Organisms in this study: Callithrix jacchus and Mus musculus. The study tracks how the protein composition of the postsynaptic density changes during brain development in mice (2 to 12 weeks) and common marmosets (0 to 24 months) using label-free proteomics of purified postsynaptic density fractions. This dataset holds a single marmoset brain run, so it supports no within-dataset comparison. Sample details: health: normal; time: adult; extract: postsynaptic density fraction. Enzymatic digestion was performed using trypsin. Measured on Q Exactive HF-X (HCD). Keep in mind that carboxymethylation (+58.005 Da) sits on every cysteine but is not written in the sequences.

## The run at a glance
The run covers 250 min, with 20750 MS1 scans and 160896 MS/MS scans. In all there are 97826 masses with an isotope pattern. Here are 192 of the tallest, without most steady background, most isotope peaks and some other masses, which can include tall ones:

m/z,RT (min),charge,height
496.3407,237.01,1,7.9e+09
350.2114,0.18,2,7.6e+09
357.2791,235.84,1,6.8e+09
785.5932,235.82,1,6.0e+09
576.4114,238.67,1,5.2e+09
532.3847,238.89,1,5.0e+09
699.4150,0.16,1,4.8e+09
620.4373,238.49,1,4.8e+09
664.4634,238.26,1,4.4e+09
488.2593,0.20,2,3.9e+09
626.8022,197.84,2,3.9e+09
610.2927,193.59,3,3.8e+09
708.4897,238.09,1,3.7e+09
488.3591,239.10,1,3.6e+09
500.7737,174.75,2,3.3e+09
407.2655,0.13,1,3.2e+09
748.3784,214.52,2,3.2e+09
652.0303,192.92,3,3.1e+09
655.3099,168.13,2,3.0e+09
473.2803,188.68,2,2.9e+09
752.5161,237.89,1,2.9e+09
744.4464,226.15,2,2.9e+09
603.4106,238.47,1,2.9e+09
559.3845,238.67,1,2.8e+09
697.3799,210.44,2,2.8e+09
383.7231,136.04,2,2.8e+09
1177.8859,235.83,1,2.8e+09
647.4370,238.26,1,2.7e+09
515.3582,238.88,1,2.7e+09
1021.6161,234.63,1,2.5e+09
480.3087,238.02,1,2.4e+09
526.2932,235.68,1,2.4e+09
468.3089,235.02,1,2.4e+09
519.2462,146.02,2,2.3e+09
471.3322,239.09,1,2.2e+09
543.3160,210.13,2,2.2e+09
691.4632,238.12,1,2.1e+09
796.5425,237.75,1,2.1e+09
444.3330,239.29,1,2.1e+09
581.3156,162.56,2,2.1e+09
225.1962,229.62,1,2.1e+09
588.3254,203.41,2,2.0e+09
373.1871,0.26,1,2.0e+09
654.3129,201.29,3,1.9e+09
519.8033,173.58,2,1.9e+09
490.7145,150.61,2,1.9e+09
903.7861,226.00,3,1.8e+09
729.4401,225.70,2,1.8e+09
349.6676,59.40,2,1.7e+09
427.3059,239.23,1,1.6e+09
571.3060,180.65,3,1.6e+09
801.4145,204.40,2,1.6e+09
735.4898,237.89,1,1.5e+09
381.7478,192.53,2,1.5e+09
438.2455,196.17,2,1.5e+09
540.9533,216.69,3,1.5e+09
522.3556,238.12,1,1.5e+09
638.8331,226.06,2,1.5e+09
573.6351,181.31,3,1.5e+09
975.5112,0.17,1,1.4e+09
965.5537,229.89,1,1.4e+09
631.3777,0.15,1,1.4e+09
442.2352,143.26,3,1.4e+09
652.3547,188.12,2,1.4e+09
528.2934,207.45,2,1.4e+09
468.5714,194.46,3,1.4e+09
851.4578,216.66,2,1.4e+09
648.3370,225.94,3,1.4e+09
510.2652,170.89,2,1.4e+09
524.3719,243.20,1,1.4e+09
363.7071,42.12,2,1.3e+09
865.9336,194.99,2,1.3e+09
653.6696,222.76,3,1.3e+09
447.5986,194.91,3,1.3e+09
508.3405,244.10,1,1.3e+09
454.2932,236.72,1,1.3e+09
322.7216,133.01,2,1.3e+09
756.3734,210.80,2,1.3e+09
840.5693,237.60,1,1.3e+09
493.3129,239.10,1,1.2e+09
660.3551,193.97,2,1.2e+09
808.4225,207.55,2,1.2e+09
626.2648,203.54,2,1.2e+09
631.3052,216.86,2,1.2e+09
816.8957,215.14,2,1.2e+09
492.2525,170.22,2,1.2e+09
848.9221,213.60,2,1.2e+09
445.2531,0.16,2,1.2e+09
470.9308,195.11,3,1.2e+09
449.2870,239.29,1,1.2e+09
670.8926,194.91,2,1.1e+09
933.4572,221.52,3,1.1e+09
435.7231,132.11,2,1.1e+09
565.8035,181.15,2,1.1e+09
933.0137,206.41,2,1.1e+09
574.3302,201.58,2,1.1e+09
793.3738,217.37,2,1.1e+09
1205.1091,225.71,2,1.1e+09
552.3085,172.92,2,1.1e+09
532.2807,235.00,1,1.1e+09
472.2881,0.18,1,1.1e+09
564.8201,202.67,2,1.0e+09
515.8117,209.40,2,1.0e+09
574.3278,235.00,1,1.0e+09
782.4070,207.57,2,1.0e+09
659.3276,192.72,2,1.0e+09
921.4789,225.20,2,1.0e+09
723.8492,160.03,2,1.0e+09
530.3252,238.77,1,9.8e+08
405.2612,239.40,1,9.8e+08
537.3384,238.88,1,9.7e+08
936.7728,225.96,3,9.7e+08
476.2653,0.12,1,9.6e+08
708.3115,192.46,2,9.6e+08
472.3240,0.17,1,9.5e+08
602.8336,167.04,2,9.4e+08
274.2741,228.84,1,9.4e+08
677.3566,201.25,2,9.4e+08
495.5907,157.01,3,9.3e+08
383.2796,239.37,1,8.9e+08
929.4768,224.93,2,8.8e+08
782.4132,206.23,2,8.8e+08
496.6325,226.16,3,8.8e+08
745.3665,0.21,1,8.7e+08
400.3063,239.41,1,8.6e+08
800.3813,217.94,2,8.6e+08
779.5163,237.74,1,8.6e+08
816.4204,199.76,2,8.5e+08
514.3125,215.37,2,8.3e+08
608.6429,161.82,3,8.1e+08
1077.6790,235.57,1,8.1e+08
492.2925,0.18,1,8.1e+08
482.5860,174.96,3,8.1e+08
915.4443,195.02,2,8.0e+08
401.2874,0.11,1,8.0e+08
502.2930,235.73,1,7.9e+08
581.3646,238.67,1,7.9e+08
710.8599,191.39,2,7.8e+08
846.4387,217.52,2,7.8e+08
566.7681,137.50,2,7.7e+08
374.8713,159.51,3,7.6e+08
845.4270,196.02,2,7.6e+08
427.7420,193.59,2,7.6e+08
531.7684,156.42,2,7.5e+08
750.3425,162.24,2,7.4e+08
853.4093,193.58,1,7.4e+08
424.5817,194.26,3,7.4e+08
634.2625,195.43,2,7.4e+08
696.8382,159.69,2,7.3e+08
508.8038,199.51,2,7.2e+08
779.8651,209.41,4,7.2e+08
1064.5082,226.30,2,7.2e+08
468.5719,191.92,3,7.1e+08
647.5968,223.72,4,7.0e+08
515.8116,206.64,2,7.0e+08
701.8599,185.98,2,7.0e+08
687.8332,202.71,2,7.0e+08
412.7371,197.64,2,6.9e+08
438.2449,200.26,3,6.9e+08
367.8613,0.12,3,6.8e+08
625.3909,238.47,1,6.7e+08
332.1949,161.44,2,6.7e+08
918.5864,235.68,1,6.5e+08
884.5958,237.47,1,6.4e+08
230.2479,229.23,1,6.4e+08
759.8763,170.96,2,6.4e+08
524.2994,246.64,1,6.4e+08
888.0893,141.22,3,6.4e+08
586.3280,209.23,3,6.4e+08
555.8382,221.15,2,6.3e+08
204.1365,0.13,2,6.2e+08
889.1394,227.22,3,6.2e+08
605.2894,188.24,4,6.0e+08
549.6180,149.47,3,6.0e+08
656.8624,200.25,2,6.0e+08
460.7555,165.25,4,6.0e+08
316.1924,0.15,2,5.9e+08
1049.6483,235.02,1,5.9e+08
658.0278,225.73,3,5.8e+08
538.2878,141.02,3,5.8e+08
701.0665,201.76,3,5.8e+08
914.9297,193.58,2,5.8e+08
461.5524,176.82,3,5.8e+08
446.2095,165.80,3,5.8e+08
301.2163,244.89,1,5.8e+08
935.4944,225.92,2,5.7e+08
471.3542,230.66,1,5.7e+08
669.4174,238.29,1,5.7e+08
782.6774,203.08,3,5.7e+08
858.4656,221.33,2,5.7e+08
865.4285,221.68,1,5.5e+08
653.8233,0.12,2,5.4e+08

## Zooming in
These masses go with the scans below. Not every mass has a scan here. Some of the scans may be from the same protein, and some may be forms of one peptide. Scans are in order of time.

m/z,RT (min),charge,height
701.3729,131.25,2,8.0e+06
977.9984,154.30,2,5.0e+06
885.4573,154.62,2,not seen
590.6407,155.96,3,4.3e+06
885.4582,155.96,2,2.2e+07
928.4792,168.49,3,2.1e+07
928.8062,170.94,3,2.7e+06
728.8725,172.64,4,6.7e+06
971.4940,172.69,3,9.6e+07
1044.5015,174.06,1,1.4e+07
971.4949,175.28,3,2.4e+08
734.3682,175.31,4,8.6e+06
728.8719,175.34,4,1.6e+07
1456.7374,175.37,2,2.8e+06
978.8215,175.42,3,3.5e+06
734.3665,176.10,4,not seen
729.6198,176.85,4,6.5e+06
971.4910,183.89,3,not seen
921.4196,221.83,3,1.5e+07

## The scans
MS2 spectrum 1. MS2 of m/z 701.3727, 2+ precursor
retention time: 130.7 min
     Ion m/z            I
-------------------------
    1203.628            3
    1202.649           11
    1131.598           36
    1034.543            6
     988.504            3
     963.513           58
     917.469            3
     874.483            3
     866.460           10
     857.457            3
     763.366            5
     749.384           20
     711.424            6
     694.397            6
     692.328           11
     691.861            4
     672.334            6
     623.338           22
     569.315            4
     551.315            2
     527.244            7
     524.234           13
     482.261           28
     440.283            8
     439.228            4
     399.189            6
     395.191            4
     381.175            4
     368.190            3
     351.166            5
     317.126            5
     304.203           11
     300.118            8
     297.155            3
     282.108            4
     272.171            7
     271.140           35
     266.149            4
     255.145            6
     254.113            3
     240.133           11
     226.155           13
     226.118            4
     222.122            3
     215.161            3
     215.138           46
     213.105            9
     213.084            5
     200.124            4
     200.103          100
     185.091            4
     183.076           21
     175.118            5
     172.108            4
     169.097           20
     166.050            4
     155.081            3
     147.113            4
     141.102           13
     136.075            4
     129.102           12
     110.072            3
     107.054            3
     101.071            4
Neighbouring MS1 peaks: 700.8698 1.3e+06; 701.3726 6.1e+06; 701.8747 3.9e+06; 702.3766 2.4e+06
Candidates:
  AQAPAPPAEEPKPV (prob. 0.99)
Source protein: Brain acid soluble protein 1 (BASP1, F6PRD3)
Matched peaks:
215.138 → y2 +PV
440.283 → y4 +PK
866.460 → y8
963.513 → y9 +P
482.261 → y9++
1034.543 → y10 +A
1131.598 → y11 +P
1202.649 → y12 +A
200.103 → b2 +AQ
271.140 → b3 +A
368.190 → b4 +P
439.228 → b5 +A
551.315 → y5-H2O
183.076 → b2-NH3
254.113 → b3-NH3
351.166 → b4-NH3
172.108 → a2
141.102 → internal-AP-CO
169.097 → internal-AP
226.155 → internal-PK
240.133 → internal-APA
266.149 → internal-PAP
297.155 → internal-QAP
395.191 → internal-PPAE
524.234 → internal-PPAEE
101.071 → Q immonium

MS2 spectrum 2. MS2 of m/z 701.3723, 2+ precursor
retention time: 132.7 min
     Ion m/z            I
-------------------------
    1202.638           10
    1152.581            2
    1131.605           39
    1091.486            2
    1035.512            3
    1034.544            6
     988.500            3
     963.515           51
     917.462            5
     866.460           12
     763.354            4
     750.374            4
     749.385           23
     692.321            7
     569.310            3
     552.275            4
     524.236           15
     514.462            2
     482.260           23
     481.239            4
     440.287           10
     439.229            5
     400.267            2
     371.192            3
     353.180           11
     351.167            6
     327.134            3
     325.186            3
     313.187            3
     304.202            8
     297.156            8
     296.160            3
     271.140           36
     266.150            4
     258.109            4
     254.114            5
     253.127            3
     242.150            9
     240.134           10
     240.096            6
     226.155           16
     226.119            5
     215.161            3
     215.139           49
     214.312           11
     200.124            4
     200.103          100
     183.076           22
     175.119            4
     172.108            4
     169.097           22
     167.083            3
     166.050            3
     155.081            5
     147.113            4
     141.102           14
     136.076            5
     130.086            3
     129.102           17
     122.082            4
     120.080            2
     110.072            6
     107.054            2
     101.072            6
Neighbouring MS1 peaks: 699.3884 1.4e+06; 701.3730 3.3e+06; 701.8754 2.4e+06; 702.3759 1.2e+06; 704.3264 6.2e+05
Same precursor as scan 1, but 2 min later. Recurring here: that scan's y2, y4, y8, y9, y9++, y10, y11 and y12.
Candidates:
  AQAPAPPAEEPKPV (prob. 0.99)
Source protein: Brain acid soluble protein 1 (BASP1, F6PRD3)
Matched peaks:
215.139 → y2 +PV
440.287 → y4 +PK
866.460 → y8
963.515 → y9 +P
482.260 → y9++
1034.544 → y10 +A
1131.605 → y11 +P
1202.638 → y12 +A
200.103 → b2 +AQ
271.140 → b3 +A
439.229 → b5 +PA
183.076 → b2-NH3
253.127 → b3-H2O
254.114 → b3-NH3
351.167 → b4-NH3
172.108 → a2
141.102 → internal-AP-CO
169.097 → internal-AP
226.155 → internal-PK
240.134 → internal-APA
266.150 → internal-PAP
297.156 → internal-QAP
524.236 → internal-PPAEE
101.072 → Q immonium

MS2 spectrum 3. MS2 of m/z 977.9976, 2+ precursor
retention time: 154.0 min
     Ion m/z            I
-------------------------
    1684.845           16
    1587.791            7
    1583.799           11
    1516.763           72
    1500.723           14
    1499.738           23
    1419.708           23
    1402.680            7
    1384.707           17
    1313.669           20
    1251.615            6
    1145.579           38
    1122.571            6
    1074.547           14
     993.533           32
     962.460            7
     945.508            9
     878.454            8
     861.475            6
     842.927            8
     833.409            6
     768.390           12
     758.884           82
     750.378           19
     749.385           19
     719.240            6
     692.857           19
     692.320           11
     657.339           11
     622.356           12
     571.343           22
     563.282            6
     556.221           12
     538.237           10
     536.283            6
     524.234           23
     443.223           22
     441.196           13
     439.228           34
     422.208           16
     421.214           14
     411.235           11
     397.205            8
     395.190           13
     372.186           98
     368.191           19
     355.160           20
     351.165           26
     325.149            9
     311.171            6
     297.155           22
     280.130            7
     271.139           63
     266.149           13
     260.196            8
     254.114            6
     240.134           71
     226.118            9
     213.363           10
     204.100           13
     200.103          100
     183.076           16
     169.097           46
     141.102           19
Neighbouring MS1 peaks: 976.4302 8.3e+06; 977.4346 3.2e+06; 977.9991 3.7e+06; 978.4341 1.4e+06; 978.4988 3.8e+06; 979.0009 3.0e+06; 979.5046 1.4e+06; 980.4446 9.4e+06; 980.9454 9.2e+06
Against scan 1, this peptide measures about 553.25 Da heavier. The peaks in common include scan 1's b2, b3, b4 and b5. Shifted by that mass, divided by the ion's charge: that scan's y2 to 768.390 (y8 here), y4 to 993.533 (y10 here), y8 to 1419.708 (y14 here), y9 to 1516.763 (y15 here), y9++ to 758.884 (y15++ here).
Candidates:
  AQAPAPPAEEPKPVEAPAAN (prob. 0.99)
Source protein: Brain acid soluble protein 1 (BASP1, F6PRD3)
Matched peaks:
204.100 → y2 +AN
372.186 → y4 +PA
443.223 → y5 +A
768.390 → y8 +PVE
993.533 → y10 +PK
1122.571 → y11 +E
1251.615 → y12 +E
1419.708 → y14 +PA
1516.763 → y15 +P
758.884 → y15++
1587.791 → y16 +A
1684.845 → y17 +P
842.927 → y17++
878.454 → y18++ +A
200.103 → b2 +AQ
271.139 → b3 +A
368.191 → b4 +P
439.228 → b5 +A
536.283 → b6 +P
833.409 → b9 +PAE
962.460 → b10 +E
1583.799 → b16
355.160 → y4-NH3
750.378 → y8-H2O
1402.680 → y14-NH3
1499.738 → y15-NH3
183.076 → b2-NH3
254.114 → b3-NH3
351.165 → b4-NH3
421.214 → b5-H2O
422.208 → b5-NH3
411.235 → a5
141.102 → internal-AP-CO
169.097 → internal-AP
240.134 → internal-APA
266.149 → internal-PAP
297.155 → internal-QAP
311.171 → internal-APAA
395.190 → internal-PPAE
397.205 → internal-PVEA
524.234 → internal-PPAEE
563.282 → internal-PAPPAE
622.356 → internal-PKPVEA

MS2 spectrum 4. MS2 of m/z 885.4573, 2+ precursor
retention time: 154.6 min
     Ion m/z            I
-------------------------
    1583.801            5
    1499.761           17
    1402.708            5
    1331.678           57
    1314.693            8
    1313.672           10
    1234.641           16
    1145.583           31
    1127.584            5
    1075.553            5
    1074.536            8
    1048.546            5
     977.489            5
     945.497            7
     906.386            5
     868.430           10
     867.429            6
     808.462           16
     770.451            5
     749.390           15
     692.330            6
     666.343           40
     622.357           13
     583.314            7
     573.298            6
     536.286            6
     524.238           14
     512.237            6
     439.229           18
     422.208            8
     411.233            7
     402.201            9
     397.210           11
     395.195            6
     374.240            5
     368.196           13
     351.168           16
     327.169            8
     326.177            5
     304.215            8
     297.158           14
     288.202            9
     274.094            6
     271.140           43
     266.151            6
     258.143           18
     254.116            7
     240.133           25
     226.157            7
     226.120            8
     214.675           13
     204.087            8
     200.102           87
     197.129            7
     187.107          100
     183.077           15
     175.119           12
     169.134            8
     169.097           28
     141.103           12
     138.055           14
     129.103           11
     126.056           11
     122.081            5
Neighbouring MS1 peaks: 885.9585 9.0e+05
Compared with scan 3, this peptide measures about 185.08 Da lighter. Recurring here: that scan's b2, b3, b4, b5, b6 and b16. Moved by the same mass: scan 3's y4 to 187.107 (y2 here), y5 to 258.143 (y3 here), y8 to 583.314 (y6 here), y10 to 808.462 (y8 here), y14 to 1234.641 (y12 here).
Candidates:
  AQAPAPPAEEPKPVEAPA (prob. 0.99)
Source protein: Brain acid soluble protein 1 (BASP1, F6PRD3)
Matched peaks:
187.107 → y2 +PA
258.143 → y3 +A
583.314 → y6 +PVE
808.462 → y8 +PK
1234.641 → y12
1331.678 → y13 +P
666.343 → y13++
1402.708 → y14 +A
1499.761 → y15 +P
200.102 → b2 +AQ
271.140 → b3 +A
368.196 → b4 +P
439.229 → b5 +A
536.286 → b6 +P
1583.801 → b16
169.097 → y2-H2O
240.133 → y3-H2O
1048.546 → y10-H2O
1313.672 → y13-H2O
183.077 → b2-NH3
254.116 → b3-NH3
351.168 → b4-NH3
422.208 → b5-NH3
411.233 → a5
169.134 → internal-PV-CO
197.129 → internal-PV
266.151 → internal-PAP
297.158 → internal-QAP
395.195 → internal-PPAE
397.210 → internal-PVEA
524.238 → internal-PPAEE
622.357 → internal-PKPVEA

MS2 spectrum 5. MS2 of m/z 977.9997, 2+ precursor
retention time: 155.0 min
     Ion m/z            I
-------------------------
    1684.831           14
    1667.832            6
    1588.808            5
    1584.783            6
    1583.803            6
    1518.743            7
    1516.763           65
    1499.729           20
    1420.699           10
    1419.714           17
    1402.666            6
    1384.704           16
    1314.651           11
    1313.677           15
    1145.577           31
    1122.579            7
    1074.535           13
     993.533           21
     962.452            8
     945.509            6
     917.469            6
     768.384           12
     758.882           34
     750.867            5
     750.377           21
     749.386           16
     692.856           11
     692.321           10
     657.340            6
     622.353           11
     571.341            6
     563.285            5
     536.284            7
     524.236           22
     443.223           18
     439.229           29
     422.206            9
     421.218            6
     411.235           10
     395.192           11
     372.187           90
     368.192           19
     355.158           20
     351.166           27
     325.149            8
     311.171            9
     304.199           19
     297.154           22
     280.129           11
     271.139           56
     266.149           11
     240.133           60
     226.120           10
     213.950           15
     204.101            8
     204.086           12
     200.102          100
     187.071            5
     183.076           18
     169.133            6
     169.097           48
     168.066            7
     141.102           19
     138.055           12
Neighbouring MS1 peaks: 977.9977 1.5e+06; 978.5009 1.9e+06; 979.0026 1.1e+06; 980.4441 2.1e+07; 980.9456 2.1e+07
The same precursor as scan 3. Recurring here: scan 3's y5, y8, y10, y11, y14, y15, y15++ and y17.
Candidates:
  AQAPAPPAEEPKPVEAPAAN (prob. 0.99)
Source protein: Brain acid soluble protein 1 (BASP1, F6PRD3)
Matched peaks:
204.101 → y2 +AN
372.187 → y4 +PA
443.223 → y5 +A
768.384 → y8 +PVE
993.533 → y10 +PK
1122.579 → y11 +E
1419.714 → y14 +PAE
1516.763 → y15 +P
758.882 → y15++
1684.831 → y17 +PA
200.102 → b2 +AQ
271.139 → b3 +A
368.192 → b4 +P
439.229 → b5 +A
536.284 → b6 +P
962.452 → b10
1583.803 → b16
187.071 → y2-NH3
355.158 → y4-NH3
750.377 → y8-H2O
1402.666 → y14-NH3
1499.729 → y15-NH3
1667.832 → y17-NH3
183.076 → b2-NH3
351.166 → b4-NH3
421.218 → b5-H2O
422.206 → b5-NH3
411.235 → a5
141.102 → internal-AP-CO
169.097 → internal-AP
240.133 → internal-APA
266.149 → internal-PAP
297.154 → internal-QAP
311.171 → internal-APAA
395.192 → internal-PPAE
524.236 → internal-PPAEE
563.285 → internal-PAPPAE
622.353 → internal-PKPVEA

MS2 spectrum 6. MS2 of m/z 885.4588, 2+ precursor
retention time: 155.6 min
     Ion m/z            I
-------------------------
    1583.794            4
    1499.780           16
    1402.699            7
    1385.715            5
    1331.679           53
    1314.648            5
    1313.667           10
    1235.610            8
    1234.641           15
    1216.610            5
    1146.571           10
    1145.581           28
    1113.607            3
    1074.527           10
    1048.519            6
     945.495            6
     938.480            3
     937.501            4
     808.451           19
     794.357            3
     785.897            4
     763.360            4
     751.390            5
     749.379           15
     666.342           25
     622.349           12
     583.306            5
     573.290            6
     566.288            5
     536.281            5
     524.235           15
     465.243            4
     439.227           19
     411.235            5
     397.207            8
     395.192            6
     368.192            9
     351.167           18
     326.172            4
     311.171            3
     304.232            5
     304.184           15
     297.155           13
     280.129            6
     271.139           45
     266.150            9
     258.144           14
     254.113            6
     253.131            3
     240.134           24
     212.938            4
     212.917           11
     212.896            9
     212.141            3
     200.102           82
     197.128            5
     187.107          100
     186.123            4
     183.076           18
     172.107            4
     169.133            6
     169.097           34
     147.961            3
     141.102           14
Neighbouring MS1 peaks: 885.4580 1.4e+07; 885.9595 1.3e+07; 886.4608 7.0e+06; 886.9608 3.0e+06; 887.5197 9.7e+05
Same precursor as scan 4. Recurring here: that scan's y3, y6, y8, y12, y13, y13++, y14 and y15.
Candidates:
  AQAPAPPAEEPKPVEAPA (prob. 0.99)
Source protein: Brain acid soluble protein 1 (BASP1, F6PRD3)
Matched peaks:
187.107 → y2 +PA
258.144 → y3 +A
583.306 → y6 +PVE
808.451 → y8 +PK
937.501 → y9 +E
1234.641 → y12 +PAE
1331.679 → y13 +P
666.342 → y13++
1402.699 → y14 +A
1499.780 → y15 +P
785.897 → y16++ +A
200.102 → b2 +AQ
271.139 → b3 +A
368.192 → b4 +P
439.227 → b5 +A
536.281 → b6 +P
1583.794 → b16
169.097 → y2-H2O
240.134 → y3-H2O
1048.519 → y10-H2O
1216.610 → y12-H2O
1313.667 → y13-H2O
1314.648 → y13-NH3
183.076 → b2-NH3
253.131 → b3-H2O
254.113 → b3-NH3
351.167 → b4-NH3
172.107 → a2
411.235 → a5
169.133 → internal-PV-CO
197.128 → internal-PV
266.150 → internal-PAP
297.155 → internal-QAP
326.172 → internal-PVE
395.192 → internal-PPAE
397.207 → internal-PVEA
524.235 → internal-PPAEE

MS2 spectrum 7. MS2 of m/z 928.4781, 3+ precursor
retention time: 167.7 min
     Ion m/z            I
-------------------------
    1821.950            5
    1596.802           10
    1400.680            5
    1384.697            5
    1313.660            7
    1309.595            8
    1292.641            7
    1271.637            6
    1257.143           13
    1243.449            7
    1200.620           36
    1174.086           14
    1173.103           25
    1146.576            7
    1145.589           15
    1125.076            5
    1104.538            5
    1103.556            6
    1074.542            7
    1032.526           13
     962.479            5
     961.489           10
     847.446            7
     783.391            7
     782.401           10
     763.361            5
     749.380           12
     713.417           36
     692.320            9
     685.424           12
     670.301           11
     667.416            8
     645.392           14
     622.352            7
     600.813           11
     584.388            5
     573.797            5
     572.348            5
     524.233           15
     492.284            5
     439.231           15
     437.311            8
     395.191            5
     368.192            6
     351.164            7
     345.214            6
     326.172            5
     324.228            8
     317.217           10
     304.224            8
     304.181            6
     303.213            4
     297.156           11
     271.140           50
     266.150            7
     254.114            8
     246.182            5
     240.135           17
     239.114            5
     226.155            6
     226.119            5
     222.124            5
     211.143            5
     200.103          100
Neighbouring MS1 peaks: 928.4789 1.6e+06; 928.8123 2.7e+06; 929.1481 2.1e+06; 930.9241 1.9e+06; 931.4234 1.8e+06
Relative to scan 5, the neutral mass is about 828.43 Da heavier. The peaks in common include that scan's b2, b3, b4 and b5. Shifted by that mass: that scan's y2 to 1032.526 (y10 here), y4 to 1200.620 (y12 here), y5 to 1271.637 (y13 here), y8 to 1596.802 (y16 here), y10 to 1821.950 (y18 here).
Candidates:
  AQAPAPPAEEPKPVEAPAANSDQTVAVK (prob. 0.99)
Source protein: Brain acid soluble protein 1 (BASP1, F6PRD3)
Matched peaks:
246.182 → y2 +VK
317.217 → y3 +A
645.392 → y6 +QTV
847.446 → y8 +SD
961.489 → y9 +N
1032.526 → y10 +A
1103.556 → y11 +A
1200.620 → y12 +P
600.813 → y12++
1271.637 → y13 +A
1400.680 → y14 +E
1596.802 → y16 +PV
1821.950 → y18 +PK
1173.103 → y23++
1257.143 → y25++ +PA
1292.641 → y26++ +A
200.103 → b2 +AQ
271.140 → b3 +A
368.192 → b4 +P
439.231 → b5 +A
254.114 → b3-NH3
351.164 → b4-NH3
783.391 → b16-H2O++
226.155 → internal-PK
240.135 → internal-APA
266.150 → internal-PAP
297.156 → internal-QAP
326.172 → internal-PVE
395.191 → internal-PPAE
524.233 → internal-PPAEE
622.352 → internal-PKPVEA

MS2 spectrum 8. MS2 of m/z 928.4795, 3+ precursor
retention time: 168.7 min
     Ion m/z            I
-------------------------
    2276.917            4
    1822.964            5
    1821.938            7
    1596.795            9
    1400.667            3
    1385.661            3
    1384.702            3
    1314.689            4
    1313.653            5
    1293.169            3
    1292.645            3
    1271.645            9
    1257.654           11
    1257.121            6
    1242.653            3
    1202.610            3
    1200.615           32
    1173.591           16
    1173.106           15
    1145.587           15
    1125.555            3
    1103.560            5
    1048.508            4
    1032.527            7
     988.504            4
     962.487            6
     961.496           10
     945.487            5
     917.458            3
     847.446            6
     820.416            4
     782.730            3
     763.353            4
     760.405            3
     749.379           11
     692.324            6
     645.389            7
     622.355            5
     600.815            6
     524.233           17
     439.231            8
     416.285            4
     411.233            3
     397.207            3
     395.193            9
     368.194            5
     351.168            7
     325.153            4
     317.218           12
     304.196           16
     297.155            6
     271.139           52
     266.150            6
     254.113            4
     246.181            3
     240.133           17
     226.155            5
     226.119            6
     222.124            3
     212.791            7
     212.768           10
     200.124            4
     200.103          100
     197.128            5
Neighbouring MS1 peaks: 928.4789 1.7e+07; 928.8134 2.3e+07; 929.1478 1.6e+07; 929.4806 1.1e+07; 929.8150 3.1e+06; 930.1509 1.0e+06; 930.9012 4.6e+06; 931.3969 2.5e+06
Same precursor as scan 7. Shared peaks include scan 7's y11, y12, y12++, y13, y16, y18, y23++ and y26++.
Candidates:
  AQAPAPPAEEPKPVEAPAANSDQTVAVK (prob. 0.99)
Source protein: Brain acid soluble protein 1 (BASP1, F6PRD3)
Matched peaks:
246.181 → y2 +VK
317.218 → y3 +A
416.285 → y4 +V
645.389 → y6 +QT
760.405 → y7 +D
847.446 → y8 +S
961.496 → y9 +N
1032.527 → y10 +A
1103.560 → y11 +A
1200.615 → y12 +P
600.815 → y12++
1271.645 → y13 +A
1596.795 → y16 +PVE
1821.938 → y18 +PK
1173.106 → y23++
1292.645 → y26++ +APA
200.103 → b2 +AQ
271.139 → b3 +A
368.194 → b4 +P
439.231 → b5 +A
1822.964 → b19
254.113 → b3-NH3
351.168 → b4-NH3
1125.555 → b23-NH3++
411.233 → a5
197.128 → internal-PV
226.155 → internal-PK
240.133 → internal-APA
266.150 → internal-PAP
297.155 → internal-QAP
395.193 → internal-PPAE
397.207 → internal-PVEA
524.233 → internal-PPAEE
622.355 → internal-PKPVEA

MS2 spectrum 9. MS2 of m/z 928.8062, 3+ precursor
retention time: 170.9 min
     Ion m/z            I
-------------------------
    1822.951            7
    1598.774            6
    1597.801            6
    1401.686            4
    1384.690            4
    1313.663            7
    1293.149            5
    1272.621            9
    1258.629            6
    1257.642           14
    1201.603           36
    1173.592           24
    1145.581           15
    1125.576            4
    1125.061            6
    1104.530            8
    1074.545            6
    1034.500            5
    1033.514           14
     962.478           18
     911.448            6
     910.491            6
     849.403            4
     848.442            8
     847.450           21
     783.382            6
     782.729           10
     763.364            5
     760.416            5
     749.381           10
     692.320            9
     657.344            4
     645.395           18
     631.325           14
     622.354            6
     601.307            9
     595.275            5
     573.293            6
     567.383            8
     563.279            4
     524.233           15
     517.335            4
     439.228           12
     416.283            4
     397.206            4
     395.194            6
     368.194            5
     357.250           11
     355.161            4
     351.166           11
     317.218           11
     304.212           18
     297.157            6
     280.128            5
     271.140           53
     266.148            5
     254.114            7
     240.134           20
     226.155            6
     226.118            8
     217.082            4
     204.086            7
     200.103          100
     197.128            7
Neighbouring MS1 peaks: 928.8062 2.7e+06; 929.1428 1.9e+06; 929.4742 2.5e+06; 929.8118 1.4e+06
Relative to scan 8, this peptide measures about 0.98 Da heavier. Shared peaks include that scan's b4, b5, b19, y3, y4, y6, y7 and y8. Moved by the same mass, divided by the ion's charge: scan 8's y9 to 962.478, y10 to 1033.514, y12 to 1201.603, y12++ to 601.307, y13 to 1272.621.
Candidates:
  AQAPAPPAEEPKPVEAPAAN(deam)SDQTVAVK (prob. 0.99)
Source protein: Brain acid soluble protein 1 (BASP1, F6PRD3)
Matched peaks:
317.218 → y3 +AVK
416.283 → y4 +V
517.335 → y5 +T
645.395 → y6 +Q
760.416 → y7 +D
847.450 → y8 +S
962.478 → y9 +N(deam)
1033.514 → y10 +A
1201.603 → y12 +PA
601.307 → y12++
1272.621 → y13 +A
1401.686 → y14 +E
1597.801 → y16 +PV
1125.061 → y22++
1173.592 → y23++ +P
1257.642 → y25++ +PA
1293.149 → y26++ +A
200.103 → b2 +AQ
271.140 → b3 +A
368.194 → b4 +P
439.228 → b5 +A
1822.951 → b19
254.114 → b3-NH3
351.166 → b4-NH3
197.128 → internal-PV
226.155 → internal-PK
240.134 → internal-APA
266.148 → internal-PAP
297.157 → internal-QAP
355.161 → internal-PAAN(deam)
395.194 → internal-PPAE
397.206 → internal-PVEA
524.233 → internal-PPAEE
563.279 → internal-PAPPAE
622.354 → internal-PKPVEA

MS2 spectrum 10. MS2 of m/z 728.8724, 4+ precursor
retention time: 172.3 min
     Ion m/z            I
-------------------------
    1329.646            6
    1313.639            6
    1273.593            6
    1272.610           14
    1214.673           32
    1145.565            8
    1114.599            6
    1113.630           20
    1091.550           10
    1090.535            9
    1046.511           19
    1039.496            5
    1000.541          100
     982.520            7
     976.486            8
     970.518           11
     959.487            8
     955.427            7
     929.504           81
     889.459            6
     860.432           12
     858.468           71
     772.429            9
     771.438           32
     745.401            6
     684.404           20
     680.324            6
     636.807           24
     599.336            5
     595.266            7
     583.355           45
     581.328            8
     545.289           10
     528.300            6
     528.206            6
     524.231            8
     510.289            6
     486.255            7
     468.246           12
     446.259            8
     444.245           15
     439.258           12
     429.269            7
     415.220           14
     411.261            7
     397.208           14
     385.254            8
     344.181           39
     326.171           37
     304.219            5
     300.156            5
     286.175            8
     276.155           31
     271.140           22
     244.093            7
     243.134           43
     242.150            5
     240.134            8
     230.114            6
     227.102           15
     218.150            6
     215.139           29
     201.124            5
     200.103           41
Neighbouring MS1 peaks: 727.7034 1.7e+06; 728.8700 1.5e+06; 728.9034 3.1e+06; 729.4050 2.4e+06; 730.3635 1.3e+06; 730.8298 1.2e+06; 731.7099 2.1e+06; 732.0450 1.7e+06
Against scan 8, the neutral mass is about 129.04 Da heavier. Recurring here: that scan's b2 and b3. Shifted by that mass: scan 8's y3 to 446.259 (y4 here), y7 to 889.459 (y8 here), y8 to 976.486 (y9 here), y9 to 1090.535 (y10 here).
Candidates:
  AQAPAPPAEEPKPVEAPAANSDQTVAVKE (prob. 0.90)
Source protein: Brain acid soluble protein 1 (BASP1, F6PRD3)
Matched peaks:
276.155 → y2 +KE
446.259 → y4 +AV
889.459 → y8
976.486 → y9 +S
1090.535 → y10 +N
200.103 → b2 +AQ
271.140 → b3 +A
528.300 → y5-NH3

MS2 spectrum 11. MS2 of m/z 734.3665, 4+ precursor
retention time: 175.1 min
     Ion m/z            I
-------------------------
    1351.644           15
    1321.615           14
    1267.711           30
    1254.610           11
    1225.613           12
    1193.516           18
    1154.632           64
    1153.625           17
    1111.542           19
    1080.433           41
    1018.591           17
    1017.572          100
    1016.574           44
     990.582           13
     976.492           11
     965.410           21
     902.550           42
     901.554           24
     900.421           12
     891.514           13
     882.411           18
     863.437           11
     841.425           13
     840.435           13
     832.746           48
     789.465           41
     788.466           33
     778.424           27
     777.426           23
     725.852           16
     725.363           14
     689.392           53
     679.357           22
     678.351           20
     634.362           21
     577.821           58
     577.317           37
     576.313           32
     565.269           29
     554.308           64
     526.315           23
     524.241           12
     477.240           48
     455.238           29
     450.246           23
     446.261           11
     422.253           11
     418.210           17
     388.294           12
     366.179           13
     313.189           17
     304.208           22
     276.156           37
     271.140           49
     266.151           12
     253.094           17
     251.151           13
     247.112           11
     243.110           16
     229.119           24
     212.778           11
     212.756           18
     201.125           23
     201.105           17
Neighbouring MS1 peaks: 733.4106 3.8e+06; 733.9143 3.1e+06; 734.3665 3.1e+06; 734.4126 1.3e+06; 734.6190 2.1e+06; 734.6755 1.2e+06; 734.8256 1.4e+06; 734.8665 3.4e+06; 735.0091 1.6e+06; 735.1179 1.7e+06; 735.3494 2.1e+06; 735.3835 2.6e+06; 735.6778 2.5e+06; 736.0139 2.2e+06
Candidates:
  AQAPAPPAEEPKPVEAPAANSDQTVAVKE, carrying a sodium ion in place of a proton (+21.982 Da) at an undetermined site (prob. 0.40)
Source protein: Brain acid soluble protein 1 (BASP1, F6PRD3), if the peptide is right
Matched peaks:
276.156 → y2 +KE
446.261 → y4 +AV
1351.644 → y13
832.746 → y24+++
271.140 → b3 +AQA

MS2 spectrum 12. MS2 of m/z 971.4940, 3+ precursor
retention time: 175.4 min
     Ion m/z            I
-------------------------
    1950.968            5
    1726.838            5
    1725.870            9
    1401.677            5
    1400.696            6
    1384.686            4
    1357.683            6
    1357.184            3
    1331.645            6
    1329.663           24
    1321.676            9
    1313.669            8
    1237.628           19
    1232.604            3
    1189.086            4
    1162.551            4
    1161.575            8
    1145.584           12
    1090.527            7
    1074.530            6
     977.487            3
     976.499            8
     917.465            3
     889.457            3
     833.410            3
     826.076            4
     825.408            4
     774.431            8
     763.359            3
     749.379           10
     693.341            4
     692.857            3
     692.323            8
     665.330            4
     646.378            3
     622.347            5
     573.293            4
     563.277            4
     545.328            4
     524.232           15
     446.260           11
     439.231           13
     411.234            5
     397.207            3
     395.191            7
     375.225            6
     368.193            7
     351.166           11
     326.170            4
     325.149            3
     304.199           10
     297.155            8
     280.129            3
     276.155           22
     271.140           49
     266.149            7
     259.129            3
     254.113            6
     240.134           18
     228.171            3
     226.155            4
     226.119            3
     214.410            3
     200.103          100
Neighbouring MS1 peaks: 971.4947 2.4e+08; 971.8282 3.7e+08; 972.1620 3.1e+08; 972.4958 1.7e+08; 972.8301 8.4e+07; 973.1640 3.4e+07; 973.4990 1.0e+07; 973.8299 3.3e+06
The same neutral mass as scan 10, at another charge, but 3 min later. The peaks in common include that scan's b2, b3, y2, y4, y8, y9 and y10.
Candidates:
  AQAPAPPAEEPKPVEAPAANSDQTVAVKE (prob. 0.99)
Source protein: Brain acid soluble protein 1 (BASP1, F6PRD3)
Matched peaks:
276.155 → y2 +KE
375.225 → y3 +V
446.260 → y4 +A
545.328 → y5 +V
646.378 → y6 +T
774.431 → y7 +Q
889.457 → y8 +D
976.499 → y9 +S
1090.527 → y10 +N
1161.575 → y11 +A
1232.604 → y12 +A
1329.663 → y13 +P
665.330 → y13++
1400.696 → y14 +A
1725.870 → y17 +PVE
1189.086 → y23++
1237.628 → y24++ +P
1321.676 → y26++ +PA
1357.184 → y27++ +A
200.103 → b2 +AQ
271.140 → b3 +A
368.193 → b4 +P
439.231 → b5 +A
833.410 → b9
259.129 → y2-NH3
254.113 → b3-NH3
351.166 → b4-NH3
411.234 → a5
226.155 → internal-PK
228.171 → internal-VK
240.134 → internal-APA
266.149 → internal-PAP
297.155 → internal-QAP
326.170 → internal-PVE
395.191 → internal-PPAE
397.207 → internal-PVEA
524.232 → internal-PPAEE
1357.683 → y27++ isotope

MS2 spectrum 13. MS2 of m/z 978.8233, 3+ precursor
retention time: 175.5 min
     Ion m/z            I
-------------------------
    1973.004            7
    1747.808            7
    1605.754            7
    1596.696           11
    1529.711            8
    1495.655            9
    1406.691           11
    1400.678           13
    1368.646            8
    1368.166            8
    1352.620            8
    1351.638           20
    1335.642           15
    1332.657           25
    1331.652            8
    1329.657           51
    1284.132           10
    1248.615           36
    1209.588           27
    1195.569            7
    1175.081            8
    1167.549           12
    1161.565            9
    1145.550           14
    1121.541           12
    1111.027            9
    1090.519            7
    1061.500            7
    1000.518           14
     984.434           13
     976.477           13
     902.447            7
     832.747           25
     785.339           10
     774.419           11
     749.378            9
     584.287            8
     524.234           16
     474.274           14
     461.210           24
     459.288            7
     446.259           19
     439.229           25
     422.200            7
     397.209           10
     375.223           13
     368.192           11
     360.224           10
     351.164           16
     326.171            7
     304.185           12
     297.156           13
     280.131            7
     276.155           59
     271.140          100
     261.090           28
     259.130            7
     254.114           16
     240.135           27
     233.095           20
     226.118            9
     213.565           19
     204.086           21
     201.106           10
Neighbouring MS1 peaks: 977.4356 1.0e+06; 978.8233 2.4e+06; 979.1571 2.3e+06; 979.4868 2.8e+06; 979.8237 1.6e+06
Compared with scan 10, this peptide measures about 21.99 Da heavier. Recurring here: scan 10's b3, y2, y4, y9 and y10.
Candidates:
  AQAPAPPAEEPKPVEAPAANSDQTVAVKE + a sodium ion in place of a proton (+21.982 Da) (site open) (prob. 0.90)
Source protein: Brain acid soluble protein 1 (BASP1, F6PRD3)
Matched peaks:
276.155 → y2 +KE
375.223 → y3 +V
446.259 → y4 +A
976.477 → y9
1090.519 → y10 +N
1161.565 → y11 +A
1329.657 → y13 +PA
1400.678 → y14 +A
1248.615 → y24++
1284.132 → y25++ +A
1332.657 → y26++ +P
1368.166 → y27++ +A
271.140 → b3 +AQA
368.192 → b4 +P
439.229 → b5 +A
984.434 → b10
1209.588 → b12 +PK
1195.569 → b24++
259.130 → y2-NH3
254.114 → b3-NH3
351.164 → b4-NH3
422.200 → b5-NH3
240.135 → internal-APA
297.156 → internal-QAP
326.171 → internal-PVE
397.209 → internal-PVEA

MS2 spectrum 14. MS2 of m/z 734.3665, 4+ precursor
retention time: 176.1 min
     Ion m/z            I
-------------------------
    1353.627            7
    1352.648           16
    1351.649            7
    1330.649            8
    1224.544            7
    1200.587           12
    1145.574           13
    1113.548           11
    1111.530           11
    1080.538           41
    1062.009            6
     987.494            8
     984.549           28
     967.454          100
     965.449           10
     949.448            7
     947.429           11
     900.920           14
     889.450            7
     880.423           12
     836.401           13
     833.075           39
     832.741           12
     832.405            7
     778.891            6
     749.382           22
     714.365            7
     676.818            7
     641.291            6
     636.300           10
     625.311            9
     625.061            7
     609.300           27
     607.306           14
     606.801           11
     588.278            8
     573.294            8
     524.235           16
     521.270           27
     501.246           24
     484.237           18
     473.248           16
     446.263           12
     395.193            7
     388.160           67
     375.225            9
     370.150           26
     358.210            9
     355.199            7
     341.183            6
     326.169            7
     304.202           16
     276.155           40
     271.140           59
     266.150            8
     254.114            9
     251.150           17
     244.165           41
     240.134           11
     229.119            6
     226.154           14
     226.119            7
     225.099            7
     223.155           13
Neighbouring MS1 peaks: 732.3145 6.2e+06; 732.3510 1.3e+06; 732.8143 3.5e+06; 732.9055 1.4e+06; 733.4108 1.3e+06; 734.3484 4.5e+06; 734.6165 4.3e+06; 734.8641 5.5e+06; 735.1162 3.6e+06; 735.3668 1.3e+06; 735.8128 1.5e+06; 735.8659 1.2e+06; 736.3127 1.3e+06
Candidates:
  AQAPAPPAEEPKPVEAPAANSDQTVAVKE plus a sodium ion in place of a proton (+21.982 Da), site not determined (prob. 0.40)
Source protein: Brain acid soluble protein 1 (BASP1, F6PRD3), if the peptide is right
Matched peaks:
276.155 → y2 +KE
375.225 → y3 +V
446.263 → y4 +A
1351.649 → y13
832.741 → y24+++
271.140 → b3 +AQA
254.114 → b3-NH3

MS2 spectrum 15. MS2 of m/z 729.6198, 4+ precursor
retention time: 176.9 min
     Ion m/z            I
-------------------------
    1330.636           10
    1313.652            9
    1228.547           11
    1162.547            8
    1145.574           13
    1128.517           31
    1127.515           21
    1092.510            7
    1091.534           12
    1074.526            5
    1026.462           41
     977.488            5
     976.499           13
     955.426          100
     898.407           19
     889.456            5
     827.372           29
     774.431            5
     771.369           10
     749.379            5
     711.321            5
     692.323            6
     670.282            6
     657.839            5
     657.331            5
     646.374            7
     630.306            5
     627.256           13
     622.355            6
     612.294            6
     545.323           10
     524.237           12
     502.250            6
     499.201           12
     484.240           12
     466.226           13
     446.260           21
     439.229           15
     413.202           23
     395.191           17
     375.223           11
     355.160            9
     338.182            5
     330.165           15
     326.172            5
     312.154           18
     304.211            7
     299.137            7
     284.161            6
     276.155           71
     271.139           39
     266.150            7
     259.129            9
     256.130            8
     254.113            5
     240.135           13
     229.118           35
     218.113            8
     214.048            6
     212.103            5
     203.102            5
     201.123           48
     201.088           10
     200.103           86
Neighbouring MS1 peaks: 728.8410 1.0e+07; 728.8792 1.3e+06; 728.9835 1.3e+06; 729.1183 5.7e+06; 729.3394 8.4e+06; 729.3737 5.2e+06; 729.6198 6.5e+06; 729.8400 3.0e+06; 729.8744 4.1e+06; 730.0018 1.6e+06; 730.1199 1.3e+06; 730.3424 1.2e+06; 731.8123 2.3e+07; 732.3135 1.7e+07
Candidates:
  AQAPAPPAEEPKPVEAPAAN(deam)SDQTVAVKE selected as M+2 (prob. 0.90)
Source protein: Brain acid soluble protein 1 (BASP1, F6PRD3)
Matched peaks:
276.155 → y2 +KE
375.223 → y3 +V
446.260 → y4 +A
545.323 → y5 +V
646.374 → y6 +T
774.431 → y7 +Q
889.456 → y8 +D
976.499 → y9 +S
1091.534 → y10 +N(deam)
1162.547 → y11 +A
1330.636 → y13 +PA
200.103 → b2 +AQ
271.139 → b3 +A
439.229 → b5 +PA
259.129 → y2-NH3
1313.652 → y26-NH3++
254.113 → b3-NH3
240.135 → internal-APA
266.150 → internal-PAP
326.172 → internal-PVE
355.160 → internal-PAAN(deam)
395.191 → internal-PPAE
484.240 → internal-EEPK
524.237 → internal-PPAEE
622.355 → internal-PKPVEA

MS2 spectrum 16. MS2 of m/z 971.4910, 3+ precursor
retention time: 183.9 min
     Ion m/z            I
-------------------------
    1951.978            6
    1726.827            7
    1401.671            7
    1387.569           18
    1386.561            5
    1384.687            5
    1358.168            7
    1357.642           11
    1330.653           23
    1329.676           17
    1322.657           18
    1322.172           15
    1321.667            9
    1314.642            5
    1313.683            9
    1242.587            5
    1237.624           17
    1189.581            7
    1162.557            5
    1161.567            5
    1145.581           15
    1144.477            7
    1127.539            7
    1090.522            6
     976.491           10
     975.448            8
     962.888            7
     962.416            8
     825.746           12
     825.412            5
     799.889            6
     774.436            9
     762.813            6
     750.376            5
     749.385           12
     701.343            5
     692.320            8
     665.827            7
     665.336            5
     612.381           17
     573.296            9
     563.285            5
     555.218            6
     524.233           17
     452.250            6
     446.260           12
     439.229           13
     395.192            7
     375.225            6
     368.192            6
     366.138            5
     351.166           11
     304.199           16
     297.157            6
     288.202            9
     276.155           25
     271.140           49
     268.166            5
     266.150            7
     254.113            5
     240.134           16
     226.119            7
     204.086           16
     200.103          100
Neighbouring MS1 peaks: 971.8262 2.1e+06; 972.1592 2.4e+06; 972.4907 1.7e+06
Same precursor as scan 12, but 9 min later. Recurring here: scan 12's y3, y4, y7, y9, y11, y13++, y24++ and y26++.
Candidates:
  AQAPAPPAEEPKPVEAPAANSDQTVAVKE (prob. 0.90)
Source protein: Brain acid soluble protein 1 (BASP1, F6PRD3)
Matched peaks:
276.155 → y2 +KE
375.225 → y3 +V
446.260 → y4 +A
774.436 → y7 +QTV
976.491 → y9 +SD
1161.567 → y11 +AN
665.336 → y13++ +PA
1237.624 → y24++
1321.667 → y26++ +PA
200.103 → b2 +AQ
271.140 → b3 +A
368.192 → b4 +P
439.229 → b5 +A
254.113 → b3-NH3
351.166 → b4-NH3
240.134 → internal-APA
266.150 → internal-PAP
297.157 → internal-QAP
395.192 → internal-PPAE
452.250 → internal-EPKP
524.233 → internal-PPAEE
563.285 → internal-PAPPAE
1322.172 → y26++ isotope

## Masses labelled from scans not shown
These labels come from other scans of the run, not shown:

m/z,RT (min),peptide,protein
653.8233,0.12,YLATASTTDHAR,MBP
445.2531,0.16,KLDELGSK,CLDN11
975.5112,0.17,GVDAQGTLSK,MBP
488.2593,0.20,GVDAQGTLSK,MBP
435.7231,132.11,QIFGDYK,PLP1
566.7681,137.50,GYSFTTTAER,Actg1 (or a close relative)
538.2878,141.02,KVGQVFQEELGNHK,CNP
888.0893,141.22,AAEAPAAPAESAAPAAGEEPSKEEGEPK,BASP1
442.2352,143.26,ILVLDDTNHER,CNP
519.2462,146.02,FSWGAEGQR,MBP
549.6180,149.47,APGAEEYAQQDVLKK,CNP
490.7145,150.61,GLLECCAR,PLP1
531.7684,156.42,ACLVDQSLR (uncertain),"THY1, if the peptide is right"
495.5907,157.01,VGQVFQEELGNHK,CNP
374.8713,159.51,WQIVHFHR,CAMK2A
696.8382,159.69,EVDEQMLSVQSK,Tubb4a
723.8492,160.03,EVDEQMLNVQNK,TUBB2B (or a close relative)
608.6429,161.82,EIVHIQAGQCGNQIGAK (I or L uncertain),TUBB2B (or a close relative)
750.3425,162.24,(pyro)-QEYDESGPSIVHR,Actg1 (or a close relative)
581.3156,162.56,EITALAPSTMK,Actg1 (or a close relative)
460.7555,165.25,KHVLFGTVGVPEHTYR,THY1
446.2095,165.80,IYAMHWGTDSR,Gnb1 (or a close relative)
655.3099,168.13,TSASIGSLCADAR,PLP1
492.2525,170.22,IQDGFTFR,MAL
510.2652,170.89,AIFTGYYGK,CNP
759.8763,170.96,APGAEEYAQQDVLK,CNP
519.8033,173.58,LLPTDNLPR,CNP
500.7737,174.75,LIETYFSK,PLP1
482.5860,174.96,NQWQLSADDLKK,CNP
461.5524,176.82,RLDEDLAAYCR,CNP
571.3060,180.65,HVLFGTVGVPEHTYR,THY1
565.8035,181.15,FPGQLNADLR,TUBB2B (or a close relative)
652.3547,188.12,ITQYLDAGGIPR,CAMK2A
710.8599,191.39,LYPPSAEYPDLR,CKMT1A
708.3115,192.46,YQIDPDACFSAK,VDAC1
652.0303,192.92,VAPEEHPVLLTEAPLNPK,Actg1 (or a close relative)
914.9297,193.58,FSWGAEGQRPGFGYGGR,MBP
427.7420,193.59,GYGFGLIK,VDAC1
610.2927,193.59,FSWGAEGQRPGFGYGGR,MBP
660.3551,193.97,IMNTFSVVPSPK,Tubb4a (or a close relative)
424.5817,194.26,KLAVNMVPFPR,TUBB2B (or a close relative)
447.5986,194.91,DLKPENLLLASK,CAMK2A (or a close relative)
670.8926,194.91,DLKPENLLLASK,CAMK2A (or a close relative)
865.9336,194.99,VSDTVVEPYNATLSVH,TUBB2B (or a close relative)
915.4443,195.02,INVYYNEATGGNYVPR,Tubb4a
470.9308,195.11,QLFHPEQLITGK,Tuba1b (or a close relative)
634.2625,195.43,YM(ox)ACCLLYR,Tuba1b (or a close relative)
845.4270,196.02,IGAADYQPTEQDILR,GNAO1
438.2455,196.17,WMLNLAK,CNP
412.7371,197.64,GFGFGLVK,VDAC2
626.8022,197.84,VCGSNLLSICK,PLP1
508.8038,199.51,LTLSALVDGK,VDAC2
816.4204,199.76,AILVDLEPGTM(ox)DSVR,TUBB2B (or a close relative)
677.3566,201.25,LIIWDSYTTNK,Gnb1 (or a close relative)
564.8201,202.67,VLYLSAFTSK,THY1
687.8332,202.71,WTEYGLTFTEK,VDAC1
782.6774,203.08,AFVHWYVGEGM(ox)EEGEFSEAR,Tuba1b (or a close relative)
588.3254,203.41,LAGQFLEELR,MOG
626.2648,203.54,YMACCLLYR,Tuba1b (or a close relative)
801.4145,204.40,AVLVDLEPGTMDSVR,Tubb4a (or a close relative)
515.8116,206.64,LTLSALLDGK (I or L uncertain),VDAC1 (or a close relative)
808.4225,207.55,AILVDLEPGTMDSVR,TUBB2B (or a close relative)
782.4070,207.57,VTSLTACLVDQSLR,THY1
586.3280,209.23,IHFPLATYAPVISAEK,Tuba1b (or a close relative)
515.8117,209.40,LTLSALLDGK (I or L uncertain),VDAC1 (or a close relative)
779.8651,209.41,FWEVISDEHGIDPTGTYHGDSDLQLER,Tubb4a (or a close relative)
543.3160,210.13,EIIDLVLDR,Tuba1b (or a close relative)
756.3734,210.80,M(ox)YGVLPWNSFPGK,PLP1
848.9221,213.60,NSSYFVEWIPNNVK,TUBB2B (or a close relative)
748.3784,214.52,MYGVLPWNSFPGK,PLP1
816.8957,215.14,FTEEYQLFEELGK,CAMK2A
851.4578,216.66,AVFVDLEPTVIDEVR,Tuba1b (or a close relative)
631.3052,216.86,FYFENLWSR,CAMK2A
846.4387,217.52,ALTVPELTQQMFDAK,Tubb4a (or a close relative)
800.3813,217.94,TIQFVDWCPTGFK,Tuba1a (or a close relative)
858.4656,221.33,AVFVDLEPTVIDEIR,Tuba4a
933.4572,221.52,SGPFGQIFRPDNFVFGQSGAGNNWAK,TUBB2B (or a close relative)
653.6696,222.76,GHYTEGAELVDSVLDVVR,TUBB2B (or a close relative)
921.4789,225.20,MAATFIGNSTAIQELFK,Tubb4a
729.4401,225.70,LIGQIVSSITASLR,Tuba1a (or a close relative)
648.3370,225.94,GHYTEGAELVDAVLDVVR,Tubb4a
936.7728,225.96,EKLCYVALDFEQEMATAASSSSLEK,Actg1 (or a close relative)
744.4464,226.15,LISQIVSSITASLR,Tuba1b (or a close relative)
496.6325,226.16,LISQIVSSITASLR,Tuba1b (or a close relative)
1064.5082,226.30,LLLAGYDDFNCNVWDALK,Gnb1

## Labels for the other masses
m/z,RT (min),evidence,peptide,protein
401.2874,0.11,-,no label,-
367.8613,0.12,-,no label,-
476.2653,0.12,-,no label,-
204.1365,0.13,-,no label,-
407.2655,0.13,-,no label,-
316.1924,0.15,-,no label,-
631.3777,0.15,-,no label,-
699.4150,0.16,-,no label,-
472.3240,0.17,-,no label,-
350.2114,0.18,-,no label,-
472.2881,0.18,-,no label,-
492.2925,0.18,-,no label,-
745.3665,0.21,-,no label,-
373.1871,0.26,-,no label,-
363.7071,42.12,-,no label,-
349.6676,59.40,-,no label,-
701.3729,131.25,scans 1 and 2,AQAPAPPAEEPKPV,BASP1
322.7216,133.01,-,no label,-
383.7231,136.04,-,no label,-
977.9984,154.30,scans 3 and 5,AQAPAPPAEEPKPVEAPAAN,BASP1
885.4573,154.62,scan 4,AQAPAPPAEEPKPVEAPA,BASP1
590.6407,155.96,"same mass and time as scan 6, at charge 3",AQAPAPPAEEPKPVEAPA,BASP1
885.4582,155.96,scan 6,AQAPAPPAEEPKPVEAPA,BASP1
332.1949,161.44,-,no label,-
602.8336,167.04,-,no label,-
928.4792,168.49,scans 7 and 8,AQAPAPPAEEPKPVEAPAANSDQTVAVK,BASP1
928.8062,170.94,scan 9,AQAPAPPAEEPKPVEAPAAN(deam)SDQTVAVK,BASP1
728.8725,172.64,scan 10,AQAPAPPAEEPKPVEAPAANSDQTVAVKE,BASP1
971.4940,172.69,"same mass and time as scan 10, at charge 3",AQAPAPPAEEPKPVEAPAANSDQTVAVKE,BASP1
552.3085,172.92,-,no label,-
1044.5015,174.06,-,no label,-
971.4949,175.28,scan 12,AQAPAPPAEEPKPVEAPAANSDQTVAVKE,BASP1
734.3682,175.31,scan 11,AQAPAPPAEEPKPVEAPAANSDQTVAVKE + a sodium ion in place of a proton (+21.982 Da) (site open) (only a guess),"BASP1, if the peptide is right"
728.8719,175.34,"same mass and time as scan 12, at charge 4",AQAPAPPAEEPKPVEAPAANSDQTVAVKE,BASP1
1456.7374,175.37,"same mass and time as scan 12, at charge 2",AQAPAPPAEEPKPVEAPAANSDQTVAVKE,BASP1
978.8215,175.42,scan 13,AQAPAPPAEEPKPVEAPAANSDQTVAVKE + a sodium ion in place of a proton (+21.982 Da) (site open),BASP1
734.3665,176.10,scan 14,"AQAPAPPAEEPKPVEAPAANSDQTVAVKE, carrying a sodium ion in place of a proton (+21.982 Da) at an undetermined site (only a guess)","BASP1, if the peptide is right"
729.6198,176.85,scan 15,AQAPAPPAEEPKPVEAPAAN(deam)SDQTVAVKE selected as M+2,BASP1
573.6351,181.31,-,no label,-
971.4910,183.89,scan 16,AQAPAPPAEEPKPVEAPAANSDQTVAVKE,BASP1
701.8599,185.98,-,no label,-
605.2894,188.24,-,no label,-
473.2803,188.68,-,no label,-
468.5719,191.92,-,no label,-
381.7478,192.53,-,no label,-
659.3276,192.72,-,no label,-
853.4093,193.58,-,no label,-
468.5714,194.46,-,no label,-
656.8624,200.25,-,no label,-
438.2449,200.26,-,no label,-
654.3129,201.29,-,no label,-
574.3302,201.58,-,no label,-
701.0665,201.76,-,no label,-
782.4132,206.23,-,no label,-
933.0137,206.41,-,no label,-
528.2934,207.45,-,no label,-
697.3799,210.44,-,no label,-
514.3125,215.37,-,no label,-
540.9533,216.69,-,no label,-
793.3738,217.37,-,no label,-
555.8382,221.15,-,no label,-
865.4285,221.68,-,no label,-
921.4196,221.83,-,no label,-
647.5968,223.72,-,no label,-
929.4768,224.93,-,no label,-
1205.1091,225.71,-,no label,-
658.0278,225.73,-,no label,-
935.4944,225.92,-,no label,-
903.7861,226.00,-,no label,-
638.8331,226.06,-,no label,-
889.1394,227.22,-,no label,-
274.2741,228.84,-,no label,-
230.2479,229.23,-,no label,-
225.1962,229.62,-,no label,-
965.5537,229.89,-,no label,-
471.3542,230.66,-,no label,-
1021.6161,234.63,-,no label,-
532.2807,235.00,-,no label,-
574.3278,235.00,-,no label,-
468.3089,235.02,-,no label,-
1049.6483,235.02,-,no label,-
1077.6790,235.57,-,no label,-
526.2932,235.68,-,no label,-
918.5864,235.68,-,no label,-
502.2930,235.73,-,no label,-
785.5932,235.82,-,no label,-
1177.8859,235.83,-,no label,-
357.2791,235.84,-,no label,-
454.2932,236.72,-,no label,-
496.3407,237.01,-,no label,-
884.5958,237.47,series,"likely an ethoxylated polymer, one of a series 44.026 Da apart in neutral mass",-
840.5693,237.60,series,"likely an ethoxylated polymer, one of a series 44.026 Da apart in neutral mass",-
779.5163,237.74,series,"likely an ethoxylated polymer, one of a series 44.026 Da apart in neutral mass",-
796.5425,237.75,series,"likely an ethoxylated polymer, one of a series 44.026 Da apart in neutral mass",-
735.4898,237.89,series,"likely an ethoxylated polymer, one of a series 44.026 Da apart in neutral mass",-
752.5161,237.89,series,"likely an ethoxylated polymer, one of a series 44.026 Da apart in neutral mass",-
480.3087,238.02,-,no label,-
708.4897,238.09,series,"likely an ethoxylated polymer, one of a series 44.026 Da apart in neutral mass",-
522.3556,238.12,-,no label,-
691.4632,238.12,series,"likely an ethoxylated polymer, one of a series 44.026 Da apart in neutral mass",-
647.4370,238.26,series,"likely an ethoxylated polymer, one of a series 44.026 Da apart in neutral mass",-
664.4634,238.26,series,"likely an ethoxylated polymer, one of a series 44.026 Da apart in neutral mass",-
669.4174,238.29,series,"likely an ethoxylated polymer, one of a series 44.026 Da apart in neutral mass",-
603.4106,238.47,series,"likely an ethoxylated polymer, one of a series 44.026 Da apart in neutral mass",-
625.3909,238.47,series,"likely an ethoxylated polymer, one of a series 44.026 Da apart in neutral mass",-
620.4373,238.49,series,"likely an ethoxylated polymer, one of a series 44.026 Da apart in neutral mass",-
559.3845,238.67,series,"likely an ethoxylated polymer, one of a series 44.026 Da apart in neutral mass",-
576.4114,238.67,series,"likely an ethoxylated polymer, one of a series 44.026 Da apart in neutral mass",-
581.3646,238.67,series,"likely an ethoxylated polymer, one of a series 44.026 Da apart in neutral mass",-
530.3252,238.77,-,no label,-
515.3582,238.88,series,"likely an ethoxylated polymer, one of a series 44.026 Da apart in neutral mass",-
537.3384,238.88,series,"likely an ethoxylated polymer, one of a series 44.026 Da apart in neutral mass",-
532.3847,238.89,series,"likely an ethoxylated polymer, one of a series 44.026 Da apart in neutral mass",-
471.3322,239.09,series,"likely an ethoxylated polymer, one of a series 44.026 Da apart in neutral mass",-
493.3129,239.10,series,"likely an ethoxylated polymer, one of a series 44.026 Da apart in neutral mass",-
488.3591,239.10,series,"likely an ethoxylated polymer, one of a series 44.026 Da apart in neutral mass",-
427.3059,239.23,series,"likely an ethoxylated polymer, one of a series 44.026 Da apart in neutral mass",-
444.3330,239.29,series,"likely an ethoxylated polymer, one of a series 44.026 Da apart in neutral mass",-
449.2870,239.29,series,"likely an ethoxylated polymer, one of a series 44.026 Da apart in neutral mass",-
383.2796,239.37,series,"likely an ethoxylated polymer, one of a series 44.026 Da apart in neutral mass",-
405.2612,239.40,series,"likely an ethoxylated polymer, one of a series 44.026 Da apart in neutral mass",-
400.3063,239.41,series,"likely an ethoxylated polymer, one of a series 44.026 Da apart in neutral mass",-
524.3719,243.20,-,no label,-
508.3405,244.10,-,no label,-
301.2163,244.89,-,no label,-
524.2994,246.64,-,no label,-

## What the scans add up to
- Scans 1, 2, 3, 4, 5, 6, 7, 8, 9, 10, 12, 13, 15 and 16: 5 peptides of Brain acid soluble protein 1 (BASP1, F6PRD3). These scans cover residues 199-227 of its 227 residues. Scans 11 and 14 may belong here too.